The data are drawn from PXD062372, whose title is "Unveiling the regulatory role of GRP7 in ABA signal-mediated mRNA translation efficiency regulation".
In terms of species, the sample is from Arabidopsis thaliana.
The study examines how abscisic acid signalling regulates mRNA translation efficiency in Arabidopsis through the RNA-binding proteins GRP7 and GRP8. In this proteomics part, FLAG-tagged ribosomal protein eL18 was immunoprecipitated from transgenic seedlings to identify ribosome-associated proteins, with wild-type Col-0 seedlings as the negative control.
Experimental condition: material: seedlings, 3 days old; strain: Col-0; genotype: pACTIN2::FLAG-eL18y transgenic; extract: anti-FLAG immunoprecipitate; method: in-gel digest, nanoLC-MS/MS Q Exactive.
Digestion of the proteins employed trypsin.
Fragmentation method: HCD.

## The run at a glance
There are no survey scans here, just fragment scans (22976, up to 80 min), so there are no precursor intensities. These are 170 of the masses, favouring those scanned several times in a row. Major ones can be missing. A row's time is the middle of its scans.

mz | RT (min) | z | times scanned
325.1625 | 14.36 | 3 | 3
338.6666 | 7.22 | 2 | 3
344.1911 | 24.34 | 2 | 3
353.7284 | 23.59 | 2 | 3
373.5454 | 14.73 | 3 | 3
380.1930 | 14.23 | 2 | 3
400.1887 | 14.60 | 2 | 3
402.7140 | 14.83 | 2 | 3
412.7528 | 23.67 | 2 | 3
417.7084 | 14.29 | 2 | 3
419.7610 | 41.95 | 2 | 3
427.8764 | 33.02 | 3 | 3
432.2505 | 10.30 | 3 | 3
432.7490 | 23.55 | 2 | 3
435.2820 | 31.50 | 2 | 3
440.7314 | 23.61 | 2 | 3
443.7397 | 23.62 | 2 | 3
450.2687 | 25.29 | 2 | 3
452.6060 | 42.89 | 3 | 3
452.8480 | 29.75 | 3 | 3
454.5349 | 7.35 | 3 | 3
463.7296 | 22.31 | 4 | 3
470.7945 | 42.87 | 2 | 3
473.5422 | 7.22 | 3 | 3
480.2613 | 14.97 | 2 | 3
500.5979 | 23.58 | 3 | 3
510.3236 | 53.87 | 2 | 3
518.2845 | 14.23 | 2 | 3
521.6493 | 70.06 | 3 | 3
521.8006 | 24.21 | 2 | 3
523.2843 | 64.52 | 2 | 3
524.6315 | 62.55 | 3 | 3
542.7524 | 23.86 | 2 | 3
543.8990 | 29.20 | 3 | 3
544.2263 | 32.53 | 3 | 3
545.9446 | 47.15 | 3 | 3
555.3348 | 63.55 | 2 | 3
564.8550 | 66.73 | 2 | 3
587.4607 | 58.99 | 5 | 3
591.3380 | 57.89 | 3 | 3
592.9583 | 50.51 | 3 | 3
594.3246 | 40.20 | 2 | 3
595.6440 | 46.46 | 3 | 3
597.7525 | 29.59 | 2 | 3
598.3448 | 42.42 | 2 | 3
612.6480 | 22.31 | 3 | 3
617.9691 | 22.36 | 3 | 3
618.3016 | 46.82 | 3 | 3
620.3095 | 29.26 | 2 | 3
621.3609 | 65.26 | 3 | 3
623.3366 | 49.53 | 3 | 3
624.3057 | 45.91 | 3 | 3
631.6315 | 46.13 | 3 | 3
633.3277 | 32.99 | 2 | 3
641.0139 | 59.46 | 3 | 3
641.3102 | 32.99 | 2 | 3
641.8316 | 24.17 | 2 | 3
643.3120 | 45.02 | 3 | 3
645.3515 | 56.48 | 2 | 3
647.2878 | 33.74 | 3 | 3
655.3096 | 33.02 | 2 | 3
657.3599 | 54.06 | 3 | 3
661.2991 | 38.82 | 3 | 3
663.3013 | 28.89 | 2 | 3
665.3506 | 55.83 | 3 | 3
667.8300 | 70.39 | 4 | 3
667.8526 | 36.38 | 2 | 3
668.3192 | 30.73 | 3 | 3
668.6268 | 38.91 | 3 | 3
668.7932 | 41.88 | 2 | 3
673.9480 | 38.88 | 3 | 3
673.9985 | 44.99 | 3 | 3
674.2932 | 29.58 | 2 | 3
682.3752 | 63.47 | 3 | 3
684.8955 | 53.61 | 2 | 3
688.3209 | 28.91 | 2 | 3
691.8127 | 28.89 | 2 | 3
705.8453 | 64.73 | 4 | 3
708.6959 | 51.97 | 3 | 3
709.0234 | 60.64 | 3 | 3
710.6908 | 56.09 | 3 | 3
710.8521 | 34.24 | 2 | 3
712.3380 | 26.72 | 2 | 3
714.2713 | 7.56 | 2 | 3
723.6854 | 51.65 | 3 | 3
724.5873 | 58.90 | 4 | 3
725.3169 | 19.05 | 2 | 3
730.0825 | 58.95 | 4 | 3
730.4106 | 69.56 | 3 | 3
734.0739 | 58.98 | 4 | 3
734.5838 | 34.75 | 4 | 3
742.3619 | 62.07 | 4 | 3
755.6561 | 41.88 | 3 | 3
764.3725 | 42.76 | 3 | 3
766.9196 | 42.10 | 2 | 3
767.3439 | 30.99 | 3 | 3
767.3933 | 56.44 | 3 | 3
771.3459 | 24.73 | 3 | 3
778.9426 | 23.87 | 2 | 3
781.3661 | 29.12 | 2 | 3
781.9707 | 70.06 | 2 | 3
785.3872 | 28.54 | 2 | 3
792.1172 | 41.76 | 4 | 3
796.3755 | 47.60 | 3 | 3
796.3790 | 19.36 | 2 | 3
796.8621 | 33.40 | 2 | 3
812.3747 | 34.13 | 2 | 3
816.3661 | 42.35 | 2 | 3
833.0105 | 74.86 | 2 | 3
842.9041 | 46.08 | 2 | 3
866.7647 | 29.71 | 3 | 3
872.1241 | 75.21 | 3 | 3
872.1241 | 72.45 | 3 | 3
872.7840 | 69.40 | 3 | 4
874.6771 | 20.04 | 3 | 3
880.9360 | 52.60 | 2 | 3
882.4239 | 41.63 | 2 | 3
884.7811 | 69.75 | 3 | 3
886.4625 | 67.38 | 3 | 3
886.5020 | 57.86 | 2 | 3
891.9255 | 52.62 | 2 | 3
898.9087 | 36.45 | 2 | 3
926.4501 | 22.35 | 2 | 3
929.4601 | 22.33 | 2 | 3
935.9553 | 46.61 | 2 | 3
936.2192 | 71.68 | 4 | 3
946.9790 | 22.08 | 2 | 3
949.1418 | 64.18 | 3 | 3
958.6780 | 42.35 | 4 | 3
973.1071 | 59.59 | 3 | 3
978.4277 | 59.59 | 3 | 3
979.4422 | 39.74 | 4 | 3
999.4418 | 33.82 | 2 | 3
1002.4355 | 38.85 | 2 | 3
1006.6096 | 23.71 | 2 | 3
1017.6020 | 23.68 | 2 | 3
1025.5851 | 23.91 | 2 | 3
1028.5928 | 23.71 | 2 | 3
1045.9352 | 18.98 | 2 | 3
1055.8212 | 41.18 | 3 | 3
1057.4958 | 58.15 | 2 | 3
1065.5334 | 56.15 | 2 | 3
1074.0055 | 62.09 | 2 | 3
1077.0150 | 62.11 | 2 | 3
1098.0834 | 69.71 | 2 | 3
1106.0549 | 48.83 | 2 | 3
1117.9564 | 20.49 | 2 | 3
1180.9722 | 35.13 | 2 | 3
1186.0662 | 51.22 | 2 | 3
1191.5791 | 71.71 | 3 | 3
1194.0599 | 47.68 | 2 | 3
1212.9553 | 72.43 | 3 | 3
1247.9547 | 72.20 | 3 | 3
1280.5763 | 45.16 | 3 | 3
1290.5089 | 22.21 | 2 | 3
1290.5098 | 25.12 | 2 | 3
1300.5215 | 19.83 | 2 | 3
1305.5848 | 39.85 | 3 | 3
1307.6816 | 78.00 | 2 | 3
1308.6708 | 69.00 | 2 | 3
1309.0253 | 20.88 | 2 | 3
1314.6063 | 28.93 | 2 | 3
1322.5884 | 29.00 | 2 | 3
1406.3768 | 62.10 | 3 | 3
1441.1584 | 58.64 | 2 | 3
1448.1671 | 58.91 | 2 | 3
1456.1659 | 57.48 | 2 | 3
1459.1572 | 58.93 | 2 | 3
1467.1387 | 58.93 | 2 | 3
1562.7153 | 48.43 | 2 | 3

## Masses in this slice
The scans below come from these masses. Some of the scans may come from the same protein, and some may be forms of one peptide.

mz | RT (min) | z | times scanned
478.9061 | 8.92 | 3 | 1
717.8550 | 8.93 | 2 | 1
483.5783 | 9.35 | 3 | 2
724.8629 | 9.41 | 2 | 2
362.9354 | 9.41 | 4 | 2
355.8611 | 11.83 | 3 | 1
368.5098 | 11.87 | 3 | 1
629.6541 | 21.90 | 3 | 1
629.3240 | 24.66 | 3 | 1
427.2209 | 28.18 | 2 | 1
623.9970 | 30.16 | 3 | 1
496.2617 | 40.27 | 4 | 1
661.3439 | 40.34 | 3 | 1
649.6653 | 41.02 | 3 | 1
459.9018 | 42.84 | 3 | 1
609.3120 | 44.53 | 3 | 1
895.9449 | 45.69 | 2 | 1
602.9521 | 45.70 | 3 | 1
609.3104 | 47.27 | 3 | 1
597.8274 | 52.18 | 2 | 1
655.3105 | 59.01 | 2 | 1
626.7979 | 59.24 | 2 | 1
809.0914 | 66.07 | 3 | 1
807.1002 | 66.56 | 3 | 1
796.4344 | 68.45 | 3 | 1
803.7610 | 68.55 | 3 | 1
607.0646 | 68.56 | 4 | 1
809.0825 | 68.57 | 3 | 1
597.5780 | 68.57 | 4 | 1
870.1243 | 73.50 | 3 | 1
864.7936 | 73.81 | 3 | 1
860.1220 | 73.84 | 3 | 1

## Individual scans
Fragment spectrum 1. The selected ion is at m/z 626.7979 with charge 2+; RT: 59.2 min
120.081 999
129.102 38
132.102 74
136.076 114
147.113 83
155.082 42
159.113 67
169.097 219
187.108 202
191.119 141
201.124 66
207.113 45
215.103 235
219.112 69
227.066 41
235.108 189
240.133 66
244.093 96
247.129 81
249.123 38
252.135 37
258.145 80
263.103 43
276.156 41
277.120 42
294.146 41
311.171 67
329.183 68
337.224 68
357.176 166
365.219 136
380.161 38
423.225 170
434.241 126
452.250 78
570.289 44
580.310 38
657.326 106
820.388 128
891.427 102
Assignment: VDFAYSFFEK (confidence 99%)
Source protein: Large ribosomal subunit protein uL3z (ARP1, P17094)
Ions assigned: imm F (120.081), y1-H2O (129.102), imm Y (136.076), y1 (147.113), a2 (187.108), internal FA-CO (191.119), internal AY-CO (207.113), b2 (215.103), internal FA (219.112), internal AY (235.108), internal FE-CO (249.123), y2-H2O (258.145), internal DF (263.103), y2 (276.156), internal FE (277.120), y3 (423.225), y4 (570.289), y5 (657.326), y6 (820.388), y7 (891.427)

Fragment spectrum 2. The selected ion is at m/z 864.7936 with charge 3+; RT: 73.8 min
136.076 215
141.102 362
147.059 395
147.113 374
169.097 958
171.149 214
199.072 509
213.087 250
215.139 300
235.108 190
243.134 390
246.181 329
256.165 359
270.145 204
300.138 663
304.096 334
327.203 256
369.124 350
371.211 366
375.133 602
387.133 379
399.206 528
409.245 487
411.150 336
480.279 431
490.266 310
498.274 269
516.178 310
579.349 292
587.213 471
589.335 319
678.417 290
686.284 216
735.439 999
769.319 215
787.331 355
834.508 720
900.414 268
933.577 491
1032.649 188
Assignment: ETC(pam)EAVTIIETPAMVVVGVVAYVK (confidence 40%); something unlisted (confidence 60%)
Source protein: Large ribosomal subunit protein uL3z (ARP1, P17094), if the peptide is right
Ions assigned: imm Y (136.076), internal PA-CO (141.102), y1 (147.113), internal PA (169.097), b2-H2O (213.087), internal TI (215.139), internal AY (235.108), internal IE (243.134), y2 (246.181), internal VVG (256.165), internal TPA (270.145), internal PAM (300.138), internal C(pam)E (304.096), internal GVVA (327.203), internal C(pam)EA (375.133), b3-H2O (387.133), internal PAMV (399.206), y3 (409.245), y4 (480.279), internal PAMVV (498.274), b4-H2O (516.178), y5 (579.349), b5-H2O (587.213), y6 (678.417), b6-H2O (686.284), y7 (735.439), b7-H2O (787.331), y8 (834.508), b8-H2O (900.414), y9 (933.577), y10 (1032.649)

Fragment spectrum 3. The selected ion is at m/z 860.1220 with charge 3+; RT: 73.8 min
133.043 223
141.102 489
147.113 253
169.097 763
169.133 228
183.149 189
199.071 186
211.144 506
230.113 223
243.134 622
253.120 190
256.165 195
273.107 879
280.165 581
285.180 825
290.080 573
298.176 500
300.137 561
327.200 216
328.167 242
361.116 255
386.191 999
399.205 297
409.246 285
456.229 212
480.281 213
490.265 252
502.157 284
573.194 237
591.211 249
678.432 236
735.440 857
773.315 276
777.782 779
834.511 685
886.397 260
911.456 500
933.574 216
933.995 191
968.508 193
Assignment: ETC(cam)EAVTIIETPAMVVVGVVAYVK (confidence 90%)
Source protein: Large ribosomal subunit protein uL3z (ARP1, P17094)
Ions assigned: imm C(cam) (133.043), y1 (147.113), internal VVG (256.165), internal PAM (300.137), internal GVVA (327.200), internal C(cam)EA (361.116), internal PAMV (399.205), y3 (409.246), y4 (480.281), b4-H2O (502.157), b5-H2O (573.194), b5 (591.211), y6 (678.432), y7 (735.440), b7-H2O (773.315), y8 (834.511), b8-H2O (886.397), y9 (933.574)

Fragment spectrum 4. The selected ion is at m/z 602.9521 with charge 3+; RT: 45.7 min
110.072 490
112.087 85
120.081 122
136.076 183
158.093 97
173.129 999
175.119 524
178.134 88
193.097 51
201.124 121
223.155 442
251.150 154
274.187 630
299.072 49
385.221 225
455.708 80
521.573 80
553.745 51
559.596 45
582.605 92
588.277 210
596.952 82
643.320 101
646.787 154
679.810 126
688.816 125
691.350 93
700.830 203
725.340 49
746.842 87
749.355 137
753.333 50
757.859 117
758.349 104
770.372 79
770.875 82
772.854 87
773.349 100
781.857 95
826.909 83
Assignment: SLNTVWAQHLSEEVR and a calcium ion in place of two protons (+37.947 Da), position not fixed by the fragments (confidence 40%); something unlisted (confidence 60%)
Source protein: Large ribosomal subunit protein uL3z (ARP1, P17094), if the peptide is right
Ions assigned: imm H (110.072), imm R-NH3 (112.087), y1-NH3 (158.093), a2 (173.129), y1 (175.119), b2 (201.124), internal HL-CO (223.155), internal HL (251.150), y2 (274.187), y3-H2O (385.221), y9++ (553.745), parent-H2O+++ (596.952), y10++ (646.787), y12++ (746.842)

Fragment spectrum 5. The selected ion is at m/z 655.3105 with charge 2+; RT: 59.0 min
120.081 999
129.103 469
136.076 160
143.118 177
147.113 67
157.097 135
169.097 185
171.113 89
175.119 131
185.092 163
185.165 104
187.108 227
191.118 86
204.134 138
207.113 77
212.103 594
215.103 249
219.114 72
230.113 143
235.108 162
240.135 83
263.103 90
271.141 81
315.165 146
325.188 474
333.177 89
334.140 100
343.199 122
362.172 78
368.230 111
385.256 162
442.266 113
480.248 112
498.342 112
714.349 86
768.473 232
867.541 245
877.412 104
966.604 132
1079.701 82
Relative to scan 1, the neutral mass is about 57.03 Da heavier. Recurring here: that scan's b2 and y1. Moved by the same mass: that scan's y2 to 333.177, y3 to 480.248, y5 to 714.349, y6 to 877.412.
Assignment: VDFAYSFFE(cam)K (confidence 70%); VDFAYSFFEK(cam) (confidence 5%); something unlisted (confidence 25%)
Source protein: Large ribosomal subunit protein uL3z (ARP1, P17094), if the peptide is right
Ions assigned, taking the likeliest candidate: imm F (120.081), y1-H2O (129.103), imm Y (136.076), y1 (147.113), a2 (187.108), b2 (215.103), y2-H2O (315.165), y2 (333.177), internal DFA (334.140), b3 (362.172), y3 (480.248), y5 (714.349), y6 (877.412)

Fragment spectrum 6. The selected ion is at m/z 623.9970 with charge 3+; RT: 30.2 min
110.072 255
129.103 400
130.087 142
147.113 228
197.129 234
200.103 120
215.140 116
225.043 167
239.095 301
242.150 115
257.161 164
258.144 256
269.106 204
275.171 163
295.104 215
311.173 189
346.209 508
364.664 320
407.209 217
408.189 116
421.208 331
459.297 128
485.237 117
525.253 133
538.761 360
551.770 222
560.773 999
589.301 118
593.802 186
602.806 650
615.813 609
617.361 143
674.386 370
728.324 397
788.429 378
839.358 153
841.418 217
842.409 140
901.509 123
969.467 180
Assignment: KAHMMEIQINGGTIAQK (confidence 90%)
Source protein: Large ribosomal subunit protein uL3z (ARP1, P17094)
Ions assigned: imm H (110.072), y1-H2O (129.103), y1-NH3 (130.087), y1 (147.113), internal TI-H2O (197.129), internal AQ (200.103), internal TI (215.140), internal IQ (242.150), y2-H2O (257.161), y2-NH3 (258.144), internal HM (269.106), y2 (275.171), y3 (346.209), b6++ (364.664), b7++ (421.208), y4 (459.297), b8++ (485.237), y6 (617.361), y7 (674.386), b6 (728.324), y8 (788.429), y9 (901.509), b8 (969.467)

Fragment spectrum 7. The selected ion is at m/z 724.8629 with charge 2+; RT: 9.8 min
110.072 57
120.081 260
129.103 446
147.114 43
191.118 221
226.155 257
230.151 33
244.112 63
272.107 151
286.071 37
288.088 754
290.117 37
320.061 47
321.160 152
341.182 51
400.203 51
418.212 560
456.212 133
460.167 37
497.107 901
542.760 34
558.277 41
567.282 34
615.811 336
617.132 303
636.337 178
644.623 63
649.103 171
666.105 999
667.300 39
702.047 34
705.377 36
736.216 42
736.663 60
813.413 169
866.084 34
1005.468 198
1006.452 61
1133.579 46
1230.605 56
Assignment: AFPKDDQTKPC(pam)K (confidence 90%)
Source protein: Large ribosomal subunit protein uL3z (ARP1, P17094)
Ions assigned: imm F (120.081), y1-H2O (129.103), y1 (147.114), a2 (191.118), y2 (321.160), internal PKD (341.182), y3-H2O (400.203), y3 (418.212), internal PKDD (456.212), internal DDQT (460.167), y9-H2O++ (558.277), y9++ (567.282), y10++ (615.811), y8 (1005.468), y9 (1133.579), y10 (1230.605)

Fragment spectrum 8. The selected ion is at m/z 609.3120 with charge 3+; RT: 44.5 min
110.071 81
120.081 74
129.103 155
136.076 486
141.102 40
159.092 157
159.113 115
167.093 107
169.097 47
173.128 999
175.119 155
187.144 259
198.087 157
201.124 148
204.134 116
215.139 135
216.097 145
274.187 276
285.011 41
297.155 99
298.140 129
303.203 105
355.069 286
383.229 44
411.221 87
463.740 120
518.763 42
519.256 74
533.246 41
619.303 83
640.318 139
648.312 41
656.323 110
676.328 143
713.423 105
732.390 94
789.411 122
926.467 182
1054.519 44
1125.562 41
Assignment: SLNTVWAQHLSE(cam)EVR (confidence 35%); SLNTVWAQHLSEE(cam)VR (confidence 35%); SLNTVWAQH(cam)LSEEVR (confidence 5%); something unlisted (confidence 25%)
Source protein: Large ribosomal subunit protein uL3z (ARP1, P17094), if the peptide is right
Ions assigned, taking the likeliest candidate: imm H (110.071), imm W (159.092), a2 (173.128), y1 (175.119), internal NT-H2O (198.087), b2 (201.124), internal NT (216.097), y2 (274.187), b3-H2O (297.155), b3-NH3 (298.140), y7++ (463.740), y8-H2O++ (518.763), b9++ (519.256), y10++ (656.323), y5 (676.328), y6 (789.411), y7 (926.467), y8 (1054.519), y9 (1125.562)

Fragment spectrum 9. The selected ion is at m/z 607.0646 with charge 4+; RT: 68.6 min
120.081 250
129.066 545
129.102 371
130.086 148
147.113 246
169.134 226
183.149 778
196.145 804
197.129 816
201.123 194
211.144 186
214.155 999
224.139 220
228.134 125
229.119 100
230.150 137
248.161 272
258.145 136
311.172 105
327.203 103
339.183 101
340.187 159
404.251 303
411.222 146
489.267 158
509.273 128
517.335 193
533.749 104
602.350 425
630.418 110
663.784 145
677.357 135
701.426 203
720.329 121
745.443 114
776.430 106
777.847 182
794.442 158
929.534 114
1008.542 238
Assignment: QIPIEAVFQKDEMIDIIGVTK plus a calcium ion in place of two protons (+37.947 Da), site not determined (confidence 40%); something unlisted (confidence 60%)
Source protein: Large ribosomal subunit protein uL3z (ARP1, P17094), if the peptide is right
Ions assigned: imm F (120.081), y1-H2O (129.102), y1-NH3 (130.086), y1 (147.113), a2 (214.155), b2-H2O (224.139), y2-H2O (230.150), y2 (248.161), internal GVT (258.145), internal PIE (340.187), y4 (404.251), internal PIEA (411.222), y5 (517.335), y6 (630.418), y7 (745.443)

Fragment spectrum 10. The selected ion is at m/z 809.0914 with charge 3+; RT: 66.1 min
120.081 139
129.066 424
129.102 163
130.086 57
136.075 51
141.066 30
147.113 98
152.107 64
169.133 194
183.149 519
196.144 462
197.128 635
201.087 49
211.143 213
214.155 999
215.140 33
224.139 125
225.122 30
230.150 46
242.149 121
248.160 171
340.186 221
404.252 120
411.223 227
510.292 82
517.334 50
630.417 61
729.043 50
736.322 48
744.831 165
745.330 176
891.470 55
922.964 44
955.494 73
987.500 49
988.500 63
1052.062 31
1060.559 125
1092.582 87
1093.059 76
Assignment: QIPIEAVFQKDEM(ox)IDIIGVTK plus a sodium ion in place of a proton (+21.982 Da), site not determined (confidence 40%); something unlisted (confidence 60%)
Source protein: Large ribosomal subunit protein uL3z (ARP1, P17094), if the peptide is right
Ions assigned: imm F (120.081), y1-H2O (129.102), y1-NH3 (130.086), y1 (147.113), a2 (214.155), b2-H2O (224.139), b2-NH3 (225.122), y2-H2O (230.150), b2 (242.149), y2 (248.160), internal PIE (340.186), y4 (404.252), internal PIEA (411.223), internal PIEAV (510.292), y5 (517.334), y6 (630.417), y17-CH4SO++ (955.494), y17++ (987.500)

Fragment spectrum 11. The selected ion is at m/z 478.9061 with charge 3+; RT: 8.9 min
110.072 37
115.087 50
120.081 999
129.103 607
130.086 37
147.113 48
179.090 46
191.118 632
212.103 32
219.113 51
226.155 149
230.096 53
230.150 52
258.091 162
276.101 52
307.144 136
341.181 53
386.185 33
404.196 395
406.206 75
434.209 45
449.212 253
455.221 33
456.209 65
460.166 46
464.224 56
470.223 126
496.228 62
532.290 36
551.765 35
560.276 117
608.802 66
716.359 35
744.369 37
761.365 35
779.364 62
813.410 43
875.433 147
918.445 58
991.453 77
Compared with scan 7, this peptide measures about 14.01 Da lighter. Shared peaks include that scan's y1. Shifted by that mass, divided by the ion's charge: scan 7's y2 to 307.144, y3 to 404.196, y8 to 991.453, y9++ to 560.276, y10++ to 608.802.
Assignment: AFPKDDQTKPC(cam)K (confidence 99%)
Source protein: Large ribosomal subunit protein uL3z (ARP1, P17094)
Ions assigned: imm F (120.081), y1-H2O (129.103), y1-NH3 (130.086), y1 (147.113), a2 (191.118), b2 (219.113), internal PK (226.155), internal PC(cam)-CO (230.096), internal TK (230.150), internal PC(cam) (258.091), y2 (307.144), internal PKD (341.181), y3-H2O (386.185), y3 (404.196), y10+++ (406.206), internal PKDD (456.209), internal DDQT (460.166), y8++ (496.228), y4 (532.290), y9-NH3++ (551.765), y9++ (560.276), y10++ (608.802), y6-NH3 (744.369), y8 (991.453)

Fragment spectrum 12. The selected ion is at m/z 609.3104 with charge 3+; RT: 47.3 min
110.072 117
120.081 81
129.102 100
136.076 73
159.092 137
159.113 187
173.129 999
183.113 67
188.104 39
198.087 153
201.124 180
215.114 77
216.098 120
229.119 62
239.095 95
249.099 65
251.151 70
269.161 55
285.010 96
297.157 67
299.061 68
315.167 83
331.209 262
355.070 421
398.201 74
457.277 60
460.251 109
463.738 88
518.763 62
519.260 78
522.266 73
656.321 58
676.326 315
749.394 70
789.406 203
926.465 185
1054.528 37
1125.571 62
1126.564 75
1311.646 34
Assignment: none found

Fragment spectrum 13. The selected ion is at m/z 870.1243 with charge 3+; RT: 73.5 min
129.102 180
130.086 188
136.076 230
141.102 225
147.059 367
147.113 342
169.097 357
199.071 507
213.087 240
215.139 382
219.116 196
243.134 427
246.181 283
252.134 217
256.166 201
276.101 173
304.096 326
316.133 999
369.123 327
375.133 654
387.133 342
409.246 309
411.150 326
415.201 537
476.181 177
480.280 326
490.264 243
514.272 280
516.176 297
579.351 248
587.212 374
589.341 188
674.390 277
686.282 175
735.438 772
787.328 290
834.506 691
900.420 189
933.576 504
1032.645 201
Assignment: ETC(pam)EAVTIIETPAM(ox)VVVGVVAYVK (confidence 40%); something unlisted (confidence 60%)
Source protein: Large ribosomal subunit protein uL3z (ARP1, P17094), if the peptide is right
Ions assigned: y1-H2O (129.102), y1-NH3 (130.086), imm Y (136.076), internal PA-CO (141.102), y1 (147.113), internal PA (169.097), b2-H2O (213.087), internal TI (215.139), internal IE (243.134), y2 (246.181), internal VVG (256.166), internal TC(pam) (276.101), internal C(pam)E (304.096), internal PAM(ox) (316.133), internal C(pam)EA (375.133), b3-H2O (387.133), y3 (409.246), internal PAM(ox)V (415.201), internal TC(pam)EA (476.181), y4 (480.280), internal PAM(ox)VV (514.272), b4-H2O (516.176), y5 (579.351), b5-H2O (587.212), y13++ (674.390), b6-H2O (686.282), y7 (735.438), b7-H2O (787.328), y8 (834.506), b8-H2O (900.420), y9 (933.576), y10 (1032.645)

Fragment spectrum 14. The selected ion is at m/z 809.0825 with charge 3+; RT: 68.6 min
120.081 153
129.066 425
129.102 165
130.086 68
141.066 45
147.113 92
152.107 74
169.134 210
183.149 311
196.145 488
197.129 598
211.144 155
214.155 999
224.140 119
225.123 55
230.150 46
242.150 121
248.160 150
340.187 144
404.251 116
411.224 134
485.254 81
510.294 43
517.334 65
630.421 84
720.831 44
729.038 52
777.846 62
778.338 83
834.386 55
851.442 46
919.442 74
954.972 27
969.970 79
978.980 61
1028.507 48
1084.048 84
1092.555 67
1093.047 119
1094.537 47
Assignment: QIPIEAVFQKDEMIDIIGVTK with a calcium ion in place of two protons (+37.947 Da); the site is not settled (confidence 40%); something unlisted (confidence 60%)
Source protein: Large ribosomal subunit protein uL3z (ARP1, P17094), if the peptide is right
Ions assigned: imm F (120.081), y1-H2O (129.102), y1-NH3 (130.086), y1 (147.113), a2 (214.155), b2-H2O (224.140), b2-NH3 (225.123), y2-H2O (230.150), b2 (242.150), y2 (248.160), internal PIE (340.187), y4 (404.251), internal PIEA (411.224), internal PIEAV (510.294), y5 (517.334), y6 (630.421), b16++ (954.972), y17-NH3++ (978.980), y19-NH3++ (1084.048), y19++ (1092.555), y19++ 13C (1093.047)

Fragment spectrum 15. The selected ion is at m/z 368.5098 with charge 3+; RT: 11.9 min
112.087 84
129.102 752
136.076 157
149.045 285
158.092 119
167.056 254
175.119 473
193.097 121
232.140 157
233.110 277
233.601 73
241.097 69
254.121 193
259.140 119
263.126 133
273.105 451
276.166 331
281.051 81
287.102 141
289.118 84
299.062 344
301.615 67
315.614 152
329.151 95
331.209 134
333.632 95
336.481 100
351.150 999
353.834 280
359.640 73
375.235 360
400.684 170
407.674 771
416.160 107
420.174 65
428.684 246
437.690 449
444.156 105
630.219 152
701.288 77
Assignment: GKGYEGVVTR with a calcium ion in place of two protons (+37.947 Da) (unlocalised) (confidence 90%)
Source protein: Large ribosomal subunit protein uL3z (ARP1, P17094) (or a close relative)
Ions assigned: imm R-NH3 (112.087), imm Y (136.076), y1-NH3 (158.092), y1 (175.119), y2-NH3 (259.140), y2 (276.166), b5++ (287.102), b6++ (315.614), y3 (375.235), b6 (630.219)

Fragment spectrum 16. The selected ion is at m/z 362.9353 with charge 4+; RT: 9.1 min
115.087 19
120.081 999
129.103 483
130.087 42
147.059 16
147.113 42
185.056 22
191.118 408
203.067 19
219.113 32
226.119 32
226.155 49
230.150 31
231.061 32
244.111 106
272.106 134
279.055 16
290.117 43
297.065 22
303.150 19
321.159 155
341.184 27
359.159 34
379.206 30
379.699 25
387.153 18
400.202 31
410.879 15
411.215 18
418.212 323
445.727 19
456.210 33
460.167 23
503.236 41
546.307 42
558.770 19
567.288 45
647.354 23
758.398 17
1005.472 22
The same neutral mass as scan 7, at another charge. Recurring here: that scan's y1, y2, y3, y8 and y9++.
Assignment: AFPKDDQTKPC(pam)K (confidence 90%)
Source protein: Large ribosomal subunit protein uL3z (ARP1, P17094)
Ions assigned: imm F (120.081), y1-H2O (129.103), y1-NH3 (130.087), y1 (147.113), a2 (191.118), internal DD-CO (203.067), b2 (219.113), internal PK (226.155), internal TK (230.150), internal DD (231.061), internal PC(pam)-CO (244.111), internal PC(pam) (272.106), y2-H2O (303.150), y2 (321.159), internal PKD (341.184), internal KDD (359.159), y6-H2O++ (379.206), y6-NH3++ (379.699), y3-H2O (400.202), y10+++ (410.879), y10+++ 13C (411.215), y3 (418.212), y7++ (445.727), internal PKDD (456.210), internal DDQT (460.167), y8++ (503.236), y4 (546.307), y9-NH3++ (558.770), y9++ (567.288), y5 (647.354), y8 (1005.472)

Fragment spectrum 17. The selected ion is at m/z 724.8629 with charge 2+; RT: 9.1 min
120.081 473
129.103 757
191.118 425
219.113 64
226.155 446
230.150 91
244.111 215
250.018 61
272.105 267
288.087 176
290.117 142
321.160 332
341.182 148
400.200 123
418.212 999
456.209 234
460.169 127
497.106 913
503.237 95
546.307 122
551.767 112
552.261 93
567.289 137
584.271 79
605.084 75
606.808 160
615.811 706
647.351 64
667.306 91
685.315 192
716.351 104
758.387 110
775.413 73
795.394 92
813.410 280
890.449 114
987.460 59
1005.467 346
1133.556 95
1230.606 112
Same precursor as scan 7. The peaks in common include scan 7's y2, y3, y8, y9, y9++, y10 and y10++.
Assignment: AFPKDDQTKPC(pam)K (confidence 75%); something unlisted (confidence 25%)
Source protein: Large ribosomal subunit protein uL3z (ARP1, P17094), if the peptide is right
Ions assigned: imm F (120.081), y1-H2O (129.103), a2 (191.118), b2 (219.113), internal PK (226.155), internal TK (230.150), internal PC(pam)-CO (244.111), internal PC(pam) (272.105), y2 (321.160), internal PKD (341.182), y3-H2O (400.200), y3 (418.212), internal PKDD (456.209), internal DDQT (460.169), y8++ (503.237), y4 (546.307), y9++ (567.289), internal PKDDQ (584.271), y10-H2O++ (606.808), y10++ (615.811), y5 (647.351), internal PKDDQT (685.315), parent-NH3++ (716.351), y6-NH3 (758.387), y6 (775.413), y7 (890.449), y8-H2O (987.460), y8 (1005.467), y9 (1133.556), y10 (1230.606)

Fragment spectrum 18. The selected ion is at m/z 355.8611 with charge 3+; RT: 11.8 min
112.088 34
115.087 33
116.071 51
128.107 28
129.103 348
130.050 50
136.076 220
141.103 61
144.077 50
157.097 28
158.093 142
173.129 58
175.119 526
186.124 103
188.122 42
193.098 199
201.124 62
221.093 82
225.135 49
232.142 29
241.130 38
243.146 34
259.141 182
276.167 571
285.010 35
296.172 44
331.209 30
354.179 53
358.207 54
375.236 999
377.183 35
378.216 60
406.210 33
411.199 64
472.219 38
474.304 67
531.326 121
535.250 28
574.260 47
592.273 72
Relative to scan 15, this peptide measures about 37.95 Da lighter. Shared peaks include scan 15's y1, y2 and y3. Shifted by that mass: scan 15's b6 to 592.273.
Assignment: GKGYEGVVTR (confidence 99%)
Source protein: Large ribosomal subunit protein uL3z (ARP1, P17094) (or a close relative)
Ions assigned: imm R-NH3 (112.088), internal GV-CO (129.103), imm Y (136.076), internal GV (157.097), y1-NH3 (158.093), internal VT-CO (173.129), y1 (175.119), b2 (186.124), y3++ (188.122), internal GY-CO (193.098), internal VT (201.124), internal GY (221.093), b3-H2O (225.135), b3 (243.146), y2-NH3 (259.141), y2 (276.167), y3-NH3 (358.207), y3 (375.236), a4 (378.216), b4 (406.210), y4 (474.304), y5 (531.326), b5 (535.250), b6-H2O (574.260), b6 (592.273)

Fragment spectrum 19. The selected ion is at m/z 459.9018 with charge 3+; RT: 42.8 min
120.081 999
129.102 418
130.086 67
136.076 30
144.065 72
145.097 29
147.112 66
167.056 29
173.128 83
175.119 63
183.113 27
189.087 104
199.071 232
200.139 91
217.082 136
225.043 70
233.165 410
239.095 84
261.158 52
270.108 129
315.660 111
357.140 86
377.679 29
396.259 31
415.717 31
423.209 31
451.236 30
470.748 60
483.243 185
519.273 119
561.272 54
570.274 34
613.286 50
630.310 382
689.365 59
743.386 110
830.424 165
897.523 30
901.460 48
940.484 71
Assignment: FIDTASIFGH(cam)GR (confidence 70%); something unlisted (confidence 30%)
Source protein: Large ribosomal subunit protein uL3z (ARP1, P17094), if the peptide is right
Ions assigned: imm F (120.081), y1 (175.119), internal DT-CO (189.087), internal DT-H2O (199.071), internal DT (217.082), a2 (233.165), b2 (261.158), y5++ (315.660), y7++ (415.717), y8++ (451.236), y4 (483.243), y5-NH3 (613.286), y5 (630.310), y6 (743.386), y7 (830.424), y8 (901.460)

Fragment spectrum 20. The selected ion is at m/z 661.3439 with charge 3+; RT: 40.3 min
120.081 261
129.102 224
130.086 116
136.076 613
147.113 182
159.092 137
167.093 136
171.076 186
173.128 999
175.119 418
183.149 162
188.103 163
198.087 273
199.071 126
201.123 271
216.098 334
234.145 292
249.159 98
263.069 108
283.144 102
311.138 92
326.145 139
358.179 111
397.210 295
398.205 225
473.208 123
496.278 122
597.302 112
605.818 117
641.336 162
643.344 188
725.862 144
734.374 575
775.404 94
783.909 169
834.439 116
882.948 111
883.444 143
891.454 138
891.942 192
Assignment: SLNTVWAQH(cam)LSEEVRR (confidence 65%); something unlisted (confidence 35%)
Source protein: Large ribosomal subunit protein uL3z (ARP1, P17094), if the peptide is right
Ions assigned: imm W (159.092), a2 (173.128), y1 (175.119), internal NT-CO (188.103), internal NT-H2O (198.087), b2 (201.123), internal NT (216.098), b4-H2O (398.205), y9-NH3++ (597.302), y9++ (605.818), y10++ (641.336), y11-NH3++ (725.862), y11++ (734.374), y6 (775.404), y12++ (783.909), y13++ (834.439), y14-NH3++ (882.948), y14-NH3++ 13C (883.444), y14++ (891.454)

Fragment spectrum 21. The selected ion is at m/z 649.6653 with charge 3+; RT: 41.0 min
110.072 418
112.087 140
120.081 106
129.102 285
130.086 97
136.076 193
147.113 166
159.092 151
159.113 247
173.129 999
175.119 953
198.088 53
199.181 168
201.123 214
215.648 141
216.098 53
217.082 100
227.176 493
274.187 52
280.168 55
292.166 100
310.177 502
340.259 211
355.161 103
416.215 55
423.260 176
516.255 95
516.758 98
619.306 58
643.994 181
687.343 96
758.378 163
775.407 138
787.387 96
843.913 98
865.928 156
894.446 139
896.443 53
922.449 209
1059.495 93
Assignment: no peptide assigned

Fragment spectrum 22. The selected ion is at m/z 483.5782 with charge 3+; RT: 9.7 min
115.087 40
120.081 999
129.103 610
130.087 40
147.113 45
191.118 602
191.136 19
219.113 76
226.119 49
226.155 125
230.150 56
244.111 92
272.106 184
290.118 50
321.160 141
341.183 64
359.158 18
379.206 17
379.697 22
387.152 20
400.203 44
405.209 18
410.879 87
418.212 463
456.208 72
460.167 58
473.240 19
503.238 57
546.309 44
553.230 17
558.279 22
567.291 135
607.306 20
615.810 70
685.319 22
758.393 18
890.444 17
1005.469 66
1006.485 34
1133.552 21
Same neutral mass as scan 16, in a different charge state. The peaks in common include scan 16's y1, y2, y3, y4, y8, y8++, y9++ and y10+++.
Assignment: AFPKDDQTKPC(pam)K (confidence 90%)
Source protein: Large ribosomal subunit protein uL3z (ARP1, P17094)
Ions assigned: imm F (120.081), y1-H2O (129.103), y1-NH3 (130.087), y1 (147.113), a2 (191.118), b2 (219.113), internal PK (226.155), internal TK (230.150), internal PC(pam)-CO (244.111), internal PC(pam) (272.106), y2 (321.160), internal PKD (341.183), internal KDD (359.158), y6-H2O++ (379.206), y6-NH3++ (379.697), y3-H2O (400.203), y10+++ (410.879), y3 (418.212), internal PKDD (456.208), internal DDQT (460.167), internal DQTK (473.240), y8++ (503.238), y4 (546.309), y9-H2O++ (558.279), y9++ (567.291), y10++ (615.810), internal PKDDQT (685.319), y6-NH3 (758.393), y7 (890.444), y8 (1005.469)

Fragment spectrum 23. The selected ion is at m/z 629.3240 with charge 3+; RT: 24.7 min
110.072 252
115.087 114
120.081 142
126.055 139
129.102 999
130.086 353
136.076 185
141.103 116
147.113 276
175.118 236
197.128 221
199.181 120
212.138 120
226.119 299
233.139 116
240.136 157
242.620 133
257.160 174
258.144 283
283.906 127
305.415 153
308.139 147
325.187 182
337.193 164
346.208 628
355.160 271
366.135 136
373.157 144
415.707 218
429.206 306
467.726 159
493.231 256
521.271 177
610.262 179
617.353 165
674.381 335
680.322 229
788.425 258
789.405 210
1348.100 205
Relative to scan 6, this peptide measures about 15.98 Da heavier. Shared peaks include scan 6's y1, y3, y6, y7 and y8. Moved by the same mass, divided by the ion's charge: scan 6's b7++ to 429.206, b8++ to 493.231.
Assignment: KAHM(ox)MEIQINGGTIAQK (confidence 70%); KAHMM(ox)EIQINGGTIAQK (confidence 25%)
Source protein: Large ribosomal subunit protein uL3z (ARP1, P17094)
Ions assigned, taking the likeliest candidate: imm H (110.072), y1-H2O (129.102), y1-NH3 (130.086), y1 (147.113), b4++ (242.620), y2-H2O (257.160), y2-NH3 (258.144), b5++ (308.139), b3 (337.193), y3 (346.208), b7++ (429.206), b8++ (493.231), y6 (617.353), y7 (674.381), y8 (788.425)

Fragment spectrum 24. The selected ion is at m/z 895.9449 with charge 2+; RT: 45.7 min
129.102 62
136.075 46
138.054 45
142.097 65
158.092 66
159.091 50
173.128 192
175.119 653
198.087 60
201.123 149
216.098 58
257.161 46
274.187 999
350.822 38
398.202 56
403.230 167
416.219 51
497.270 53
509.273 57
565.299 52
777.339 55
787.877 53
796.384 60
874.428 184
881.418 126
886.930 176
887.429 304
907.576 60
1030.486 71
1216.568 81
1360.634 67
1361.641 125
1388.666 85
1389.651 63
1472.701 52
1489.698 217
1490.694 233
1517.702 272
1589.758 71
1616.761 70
Assignment: SLNTVWAQHLSEEVR with a sodium ion in place of a proton (+21.982 Da); the site is not settled (confidence 40%); something unlisted (confidence 60%)
Source protein: Large ribosomal subunit protein uL3z (ARP1, P17094), if the peptide is right
Ions assigned: y1-NH3 (158.092), imm W (159.091), a2 (173.128), y1 (175.119), internal NT-H2O (198.087), b2 (201.123), internal NT (216.098), y2-NH3 (257.161), y2 (274.187), b4-H2O (398.202), y3 (403.230), b4 (416.219), b5-H2O (497.270), parent-H2O++ (886.930), parent-NH3++ (887.429), b12 (1388.666), a13 (1489.698), a13 13C (1490.694), b13 (1517.702), b14 (1616.761)

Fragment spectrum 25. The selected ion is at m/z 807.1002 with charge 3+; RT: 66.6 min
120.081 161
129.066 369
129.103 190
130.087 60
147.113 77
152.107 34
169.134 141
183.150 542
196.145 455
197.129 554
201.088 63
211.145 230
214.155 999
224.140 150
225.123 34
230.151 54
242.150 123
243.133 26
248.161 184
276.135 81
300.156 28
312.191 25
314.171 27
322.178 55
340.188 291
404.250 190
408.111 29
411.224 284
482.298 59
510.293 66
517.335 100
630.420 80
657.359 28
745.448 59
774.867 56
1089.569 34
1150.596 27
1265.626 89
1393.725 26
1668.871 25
Assignment: QIPIEAVFQKDEM(diox)IDIIGVTK (confidence 85%); something unlisted (confidence 15%)
Source protein: Large ribosomal subunit protein uL3z (ARP1, P17094)
Ions assigned: imm F (120.081), y1-H2O (129.103), y1-NH3 (130.087), y1 (147.113), internal IP-CO (183.150), internal EA (201.088), internal IP (211.145), a2 (214.155), b2-H2O (224.140), b2-NH3 (225.123), y2-H2O (230.151), b2 (242.150), internal IE (243.133), y2 (248.161), internal FQ (276.135), internal EAV (300.156), internal IEA (314.171), b3-NH3 (322.178), internal PIE (340.188), y4 (404.250), internal PIEA (411.224), internal PIEAV (510.293), y5 (517.335), y6 (630.420), internal PIEAVF (657.359), y7 (745.448), y19++ (1089.569), y10 (1150.596), y11 (1265.626), y12 (1393.725), y14 (1668.871)

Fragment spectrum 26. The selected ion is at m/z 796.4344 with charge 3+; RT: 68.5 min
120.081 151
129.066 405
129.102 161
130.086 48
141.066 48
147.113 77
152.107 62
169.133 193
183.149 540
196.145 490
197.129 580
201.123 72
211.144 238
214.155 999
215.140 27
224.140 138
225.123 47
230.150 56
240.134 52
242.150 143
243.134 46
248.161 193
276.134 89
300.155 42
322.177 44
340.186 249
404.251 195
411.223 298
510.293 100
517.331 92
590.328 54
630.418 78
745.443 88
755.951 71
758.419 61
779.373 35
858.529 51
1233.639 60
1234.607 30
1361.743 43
Relative to scan 25, the neutral mass is about 32.00 Da lighter. Recurring here: that scan's b2, y1, y2, y4, y5, y6 and y7. Shifted by that mass: that scan's y11 to 1233.639, y12 to 1361.743.
Assignment: QIPIEAVFQKDEMIDIIGVTK (confidence 99%)
Source protein: Large ribosomal subunit protein uL3z (ARP1, P17094)
Ions assigned: imm F (120.081), y1-H2O (129.102), y1-NH3 (130.086), y1 (147.113), a2 (214.155), b2-H2O (224.140), b2-NH3 (225.123), y2-H2O (230.150), b2 (242.150), y2 (248.161), internal EAV (300.155), b3-NH3 (322.177), internal PIE (340.186), y4 (404.251), internal PIEA (411.223), internal PIEAV (510.293), y5 (517.331), y6 (630.418), y7 (745.443), y8 (858.529), y11 (1233.639), y12 (1361.743)

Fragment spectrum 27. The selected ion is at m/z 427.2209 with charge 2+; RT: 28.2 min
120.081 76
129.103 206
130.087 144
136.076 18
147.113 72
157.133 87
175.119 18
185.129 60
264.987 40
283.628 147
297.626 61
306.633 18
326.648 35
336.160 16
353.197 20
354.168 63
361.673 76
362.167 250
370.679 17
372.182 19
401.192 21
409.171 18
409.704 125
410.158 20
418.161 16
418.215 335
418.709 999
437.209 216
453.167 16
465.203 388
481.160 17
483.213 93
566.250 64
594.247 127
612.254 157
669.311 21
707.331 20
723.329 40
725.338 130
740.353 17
Assignment: LALEEIK with a calcium ion in place of two protons (+37.947 Da) (unlocalised) (confidence 90%)
Source protein: Large ribosomal subunit protein uL3z (ARP1, P17094)
Ions assigned: y1-H2O (129.103), y1-NH3 (130.087), y1 (147.113), a2 (157.133), b2 (185.129), y5-NH3++ (326.648), y6-H2O++ (361.673), y6-NH3++ (362.167), y6++ (370.679), parent-H2O++ (418.215), parent-NH3++ (418.709), a4 (437.209), b4 (465.203), internal ALE(ca)E (481.160), a5 (566.250), b5 (594.247), y5 (669.311), b6 (707.331), y6-NH3 (723.329), y6 (740.353)

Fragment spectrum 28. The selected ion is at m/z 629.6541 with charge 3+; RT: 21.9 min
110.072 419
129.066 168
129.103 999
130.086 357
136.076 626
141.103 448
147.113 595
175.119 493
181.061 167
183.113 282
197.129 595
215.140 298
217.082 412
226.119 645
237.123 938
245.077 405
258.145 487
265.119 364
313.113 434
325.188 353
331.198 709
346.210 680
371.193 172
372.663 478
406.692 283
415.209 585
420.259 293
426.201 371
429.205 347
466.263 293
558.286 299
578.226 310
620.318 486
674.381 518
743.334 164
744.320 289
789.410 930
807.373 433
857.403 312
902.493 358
Compared with scan 6, this peptide measures about 16.97 Da heavier. Recurring here: scan 6's y1, y3 and y7.
Assignment: KAHMM(ox)EIQIN(deam)GGTIAQK (confidence 50%); KAHM(ox)MEIQIN(deam)GGTIAQK (confidence 40%)
Source protein: Large ribosomal subunit protein uL3z (ARP1, P17094)
Ions assigned, taking the likeliest candidate: imm H (110.072), y1-H2O (129.103), y1-NH3 (130.086), y1 (147.113), b2-NH3 (183.113), y2-NH3 (258.145), y3 (346.210), internal EIQ (371.193), b6++ (372.663), b7++ (429.205), y7 (674.381), b6 (744.320), y8 (789.410), b7 (857.403), y9 (902.493)

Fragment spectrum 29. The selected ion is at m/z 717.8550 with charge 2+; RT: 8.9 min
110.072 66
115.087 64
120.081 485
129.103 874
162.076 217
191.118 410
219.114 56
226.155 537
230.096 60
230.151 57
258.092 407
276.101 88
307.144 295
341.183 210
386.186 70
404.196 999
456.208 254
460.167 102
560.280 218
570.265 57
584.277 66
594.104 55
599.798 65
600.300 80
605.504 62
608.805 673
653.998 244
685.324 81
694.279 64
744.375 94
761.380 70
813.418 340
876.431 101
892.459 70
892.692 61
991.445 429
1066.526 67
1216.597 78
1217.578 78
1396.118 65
Same neutral mass as scan 11, in a different charge state and at about the same time. Recurring here: scan 11's b2, y2, y3, y8, y9++ and y10++.
Assignment: AFPKDDQTKPC(cam)K (confidence 99%)
Source protein: Large ribosomal subunit protein uL3z (ARP1, P17094)
Ions assigned: imm F (120.081), y1-H2O (129.103), a2 (191.118), b2 (219.114), internal PK (226.155), internal PC(cam)-CO (230.096), internal TK (230.151), internal PC(cam) (258.092), y2 (307.144), internal PKD (341.183), y3-H2O (386.186), y3 (404.196), internal PKDD (456.208), internal DDQT (460.167), y9++ (560.280), y10-H2O++ (599.798), y10-NH3++ (600.300), y10++ (608.805), y6-NH3 (744.375), y7 (876.431), y8 (991.445), y10 (1216.597)

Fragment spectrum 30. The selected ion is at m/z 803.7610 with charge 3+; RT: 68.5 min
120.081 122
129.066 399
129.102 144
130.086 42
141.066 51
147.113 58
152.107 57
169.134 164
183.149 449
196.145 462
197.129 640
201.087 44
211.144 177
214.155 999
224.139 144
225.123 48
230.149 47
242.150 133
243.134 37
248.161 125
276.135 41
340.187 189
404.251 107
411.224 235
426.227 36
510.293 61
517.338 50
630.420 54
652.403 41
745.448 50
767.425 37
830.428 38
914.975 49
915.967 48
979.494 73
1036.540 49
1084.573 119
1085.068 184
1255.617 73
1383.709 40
Compared with scan 26, the neutral mass is about 21.98 Da heavier. Recurring here: scan 26's b2, y1, y2, y4, y5, y6 and y7. Shifted by that mass: that scan's y11 to 1255.617, y12 to 1383.709.
Assignment: QIPIEAVFQKDEMIDIIGVTK and a sodium ion in place of a proton (+21.982 Da), position not fixed by the fragments (confidence 90%)
Source protein: Large ribosomal subunit protein uL3z (ARP1, P17094)
Ions assigned: imm F (120.081), y1-H2O (129.102), y1-NH3 (130.086), y1 (147.113), a2 (214.155), b2-H2O (224.139), b2-NH3 (225.123), y2-H2O (230.149), b2 (242.150), y2 (248.161), internal PIE (340.187), y4 (404.251), internal PIEA (411.224), internal PIEAV (510.293), y5 (517.338), y6 (630.420), y7 (745.448), y16++ (914.975), y17++ (979.494), y19++ (1084.573), y19++ 13C (1085.068), y11 (1255.617), y12 (1383.709)

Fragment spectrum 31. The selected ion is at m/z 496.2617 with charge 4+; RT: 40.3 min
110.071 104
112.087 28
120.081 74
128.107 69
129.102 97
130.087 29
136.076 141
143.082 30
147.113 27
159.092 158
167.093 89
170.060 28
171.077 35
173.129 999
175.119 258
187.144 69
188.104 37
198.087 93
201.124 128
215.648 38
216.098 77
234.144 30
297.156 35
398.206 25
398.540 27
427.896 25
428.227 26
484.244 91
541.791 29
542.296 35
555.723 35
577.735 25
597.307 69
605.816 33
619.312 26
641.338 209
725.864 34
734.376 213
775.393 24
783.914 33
Assignment: SLNTVWAQH(cam)LSEEVRR (confidence 45%); SLNTVWAQHLSE(cam)EVRR (confidence 15%); SLNTVWAQHLSEE(cam)VRR (confidence 10%); something unlisted (confidence 30%)
Source protein: Large ribosomal subunit protein uL3z (ARP1, P17094), if the peptide is right
Ions assigned, taking the likeliest candidate: imm H (110.071), imm R-NH3 (112.087), imm W (159.092), a2 (173.129), y1 (175.119), internal NT-CO (188.104), internal NT-H2O (198.087), b2 (201.124), y3++ (215.648), internal NT (216.098), b3-H2O (297.156), b4-H2O (398.206), y10+++ (427.896), y10+++ 13C (428.227), y8++ (541.791), y8++ 13C (542.296), y9-NH3++ (597.307), y9++ (605.816), y10++ (641.338), y11-NH3++ (725.864), y11++ (734.376), y12++ (783.914)

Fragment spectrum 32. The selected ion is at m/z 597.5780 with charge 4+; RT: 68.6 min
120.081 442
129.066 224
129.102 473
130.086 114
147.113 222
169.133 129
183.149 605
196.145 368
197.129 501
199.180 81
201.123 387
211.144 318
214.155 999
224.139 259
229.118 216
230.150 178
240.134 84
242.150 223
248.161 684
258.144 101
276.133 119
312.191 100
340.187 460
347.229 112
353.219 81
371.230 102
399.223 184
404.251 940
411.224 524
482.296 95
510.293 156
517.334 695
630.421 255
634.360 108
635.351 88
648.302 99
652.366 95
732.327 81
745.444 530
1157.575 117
Same neutral mass as scan 26, in a different charge state and at about the same time. The peaks in common include that scan's b2, y1, y2, y4, y5, y6 and y7.
Assignment: QIPIEAVFQKDEMIDIIGVTK (confidence 99%)
Source protein: Large ribosomal subunit protein uL3z (ARP1, P17094)
Ions assigned: imm F (120.081), y1-H2O (129.102), y1-NH3 (130.086), y1 (147.113), internal IP-CO (183.149), internal VT (201.123), internal IP (211.144), a2 (214.155), b2-H2O (224.139), internal ID (229.118), y2-H2O (230.150), internal GVT-H2O (240.134), b2 (242.150), y2 (248.161), internal GVT (258.144), internal FQ (276.133), internal PIE (340.187), y3 (347.229), internal IGVT (371.230), internal DIIG (399.223), y4 (404.251), internal PIEA (411.224), internal PIEAV (510.293), y5 (517.334), y6 (630.421), b6-H2O (634.360), b11++ (635.351), b6 (652.366), y7 (745.444)

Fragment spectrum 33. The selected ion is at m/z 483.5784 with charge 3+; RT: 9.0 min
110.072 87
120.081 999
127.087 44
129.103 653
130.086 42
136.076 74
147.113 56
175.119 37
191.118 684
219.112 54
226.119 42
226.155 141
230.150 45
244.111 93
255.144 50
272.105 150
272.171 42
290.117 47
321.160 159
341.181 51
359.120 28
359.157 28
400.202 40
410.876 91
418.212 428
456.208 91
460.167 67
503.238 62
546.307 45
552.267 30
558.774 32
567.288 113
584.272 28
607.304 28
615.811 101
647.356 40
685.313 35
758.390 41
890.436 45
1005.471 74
Same precursor as scan 22. Recurring here: scan 22's y3, y4, y7, y8, y8++, y9++, y10++ and y10+++.
Assignment: AFPKDDQTKPC(pam)K (confidence 90%)
Source protein: Large ribosomal subunit protein uL3z (ARP1, P17094)
Ions assigned: imm F (120.081), y1-H2O (129.103), y1-NH3 (130.086), y1 (147.113), a2 (191.118), b2 (219.112), internal PK (226.155), internal TK (230.150), internal PC(pam)-CO (244.111), internal PC(pam) (272.105), y2 (321.160), internal PKD (341.181), internal DDQ (359.120), internal KDD (359.157), y3-H2O (400.202), y10+++ (410.876), y3 (418.212), internal PKDD (456.208), internal DDQT (460.167), y8++ (503.238), y4 (546.307), y9-NH3++ (558.774), y9++ (567.288), internal PKDDQ (584.272), y10-NH3++ (607.304), y10++ (615.811), y5 (647.356), internal PKDDQT (685.313), y6-NH3 (758.390), y7 (890.436), y8 (1005.471)

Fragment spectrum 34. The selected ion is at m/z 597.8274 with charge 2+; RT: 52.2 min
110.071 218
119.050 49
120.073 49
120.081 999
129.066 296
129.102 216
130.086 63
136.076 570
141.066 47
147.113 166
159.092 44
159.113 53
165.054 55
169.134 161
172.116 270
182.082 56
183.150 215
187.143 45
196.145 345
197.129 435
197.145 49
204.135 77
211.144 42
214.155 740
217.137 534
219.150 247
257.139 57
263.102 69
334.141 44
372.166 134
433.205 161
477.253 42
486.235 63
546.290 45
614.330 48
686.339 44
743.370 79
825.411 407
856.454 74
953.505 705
Assignment: QIPIEAVFQK and a sodium ion in place of a proton (+21.982 Da), position not fixed by the fragments (confidence 40%); something unlisted (confidence 60%)
Source protein: Large ribosomal subunit protein uL3z (ARP1, P17094), if the peptide is right
Ions assigned: imm F (120.081), y1-H2O (129.102), y1-NH3 (130.086), y1 (147.113), a2 (214.155), internal PIE(na)A (433.205), y8++ (477.253), y6 (743.370), y7 (856.454), y8 (953.505)

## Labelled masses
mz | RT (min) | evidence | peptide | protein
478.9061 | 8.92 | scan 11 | AFPKDDQTKPC(cam)K | ARP1
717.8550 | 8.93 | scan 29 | AFPKDDQTKPC(cam)K | ARP1
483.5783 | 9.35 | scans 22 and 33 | AFPKDDQTKPC(pam)K | ARP1
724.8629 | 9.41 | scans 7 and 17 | AFPKDDQTKPC(pam)K | ARP1
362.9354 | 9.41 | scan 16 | AFPKDDQTKPC(pam)K | ARP1
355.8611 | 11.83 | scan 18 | GKGYEGVVTR | ARP1 (or a close relative)
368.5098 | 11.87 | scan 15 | GKGYEGVVTR plus a calcium ion in place of two protons (+37.947 Da), site not determined | ARP1 (or a close relative)
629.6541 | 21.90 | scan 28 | KAHMM(ox)EIQIN(deam)GGTIAQK (site uncertain) | ARP1
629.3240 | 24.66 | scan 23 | KAHM(ox)MEIQINGGTIAQK (site uncertain) | ARP1
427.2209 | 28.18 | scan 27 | LALEEIK plus a calcium ion in place of two protons (+37.947 Da), site not determined | ARP1
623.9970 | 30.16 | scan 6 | KAHMMEIQINGGTIAQK | ARP1
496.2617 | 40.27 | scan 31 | SLNTVWAQH(cam)LSEEVRR (only a guess) | ARP1, if the peptide is right
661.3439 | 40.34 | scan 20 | SLNTVWAQH(cam)LSEEVRR (uncertain) | ARP1, if the peptide is right
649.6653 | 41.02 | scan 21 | no label | -
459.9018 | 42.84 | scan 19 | FIDTASIFGH(cam)GR (uncertain) | ARP1, if the peptide is right
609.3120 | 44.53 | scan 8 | SLNTVWAQHLSE(cam)EVR (only a guess) | ARP1, if the peptide is right
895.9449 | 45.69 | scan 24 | SLNTVWAQHLSEEVR with a sodium ion in place of a proton (+21.982 Da) (unlocalised) (only a guess) | ARP1, if the peptide is right
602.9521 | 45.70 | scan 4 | SLNTVWAQHLSEEVR plus a calcium ion in place of two protons (+37.947 Da), site not determined (only a guess) | ARP1, if the peptide is right
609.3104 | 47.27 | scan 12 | no label | -
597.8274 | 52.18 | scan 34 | QIPIEAVFQK with a sodium ion in place of a proton (+21.982 Da); the site is not settled (only a guess) | ARP1, if the peptide is right
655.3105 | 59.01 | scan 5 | VDFAYSFFE(cam)K (uncertain) | ARP1, if the peptide is right
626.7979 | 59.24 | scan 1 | VDFAYSFFEK | ARP1
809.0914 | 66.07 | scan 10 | QIPIEAVFQKDEM(ox)IDIIGVTK plus a sodium ion in place of a proton (+21.982 Da), site not determined (only a guess) | ARP1, if the peptide is right
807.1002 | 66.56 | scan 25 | QIPIEAVFQKDEM(diox)IDIIGVTK | ARP1
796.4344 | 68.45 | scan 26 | QIPIEAVFQKDEMIDIIGVTK | ARP1
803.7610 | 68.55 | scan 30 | QIPIEAVFQKDEMIDIIGVTK, carrying a sodium ion in place of a proton (+21.982 Da) at an undetermined site | ARP1
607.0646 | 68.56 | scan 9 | QIPIEAVFQKDEMIDIIGVTK + a calcium ion in place of two protons (+37.947 Da) (site open) (only a guess) | ARP1, if the peptide is right
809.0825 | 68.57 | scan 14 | QIPIEAVFQKDEMIDIIGVTK with a calcium ion in place of two protons (+37.947 Da); the site is not settled (only a guess) | ARP1, if the peptide is right
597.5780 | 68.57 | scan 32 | QIPIEAVFQKDEMIDIIGVTK | ARP1
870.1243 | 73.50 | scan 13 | ETC(pam)EAVTIIETPAM(ox)VVVGVVAYVK (only a guess) | ARP1, if the peptide is right
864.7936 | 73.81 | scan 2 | ETC(pam)EAVTIIETPAMVVVGVVAYVK (only a guess) | ARP1, if the peptide is right
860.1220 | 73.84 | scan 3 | ETC(cam)EAVTIIETPAMVVVGVVAYVK | ARP1

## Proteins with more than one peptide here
- Scans 1, 3, 6, 7, 11, 15, 16, 18, 22, 23, 25, 26, 27, 28, 29, 30, 32 and 33: 7 peptides of Large ribosomal subunit protein uL3z (ARP1, P17094). These scans cover residues 31-42, 71-94, 178-235 and 353-359 of its 389 residues. 1 of the peptides could also come from a close relative. Scans 2, 4, 5, 8, 9, 10, 13, 14, 17, 19, 20, 24, 31 and 34 may belong here too.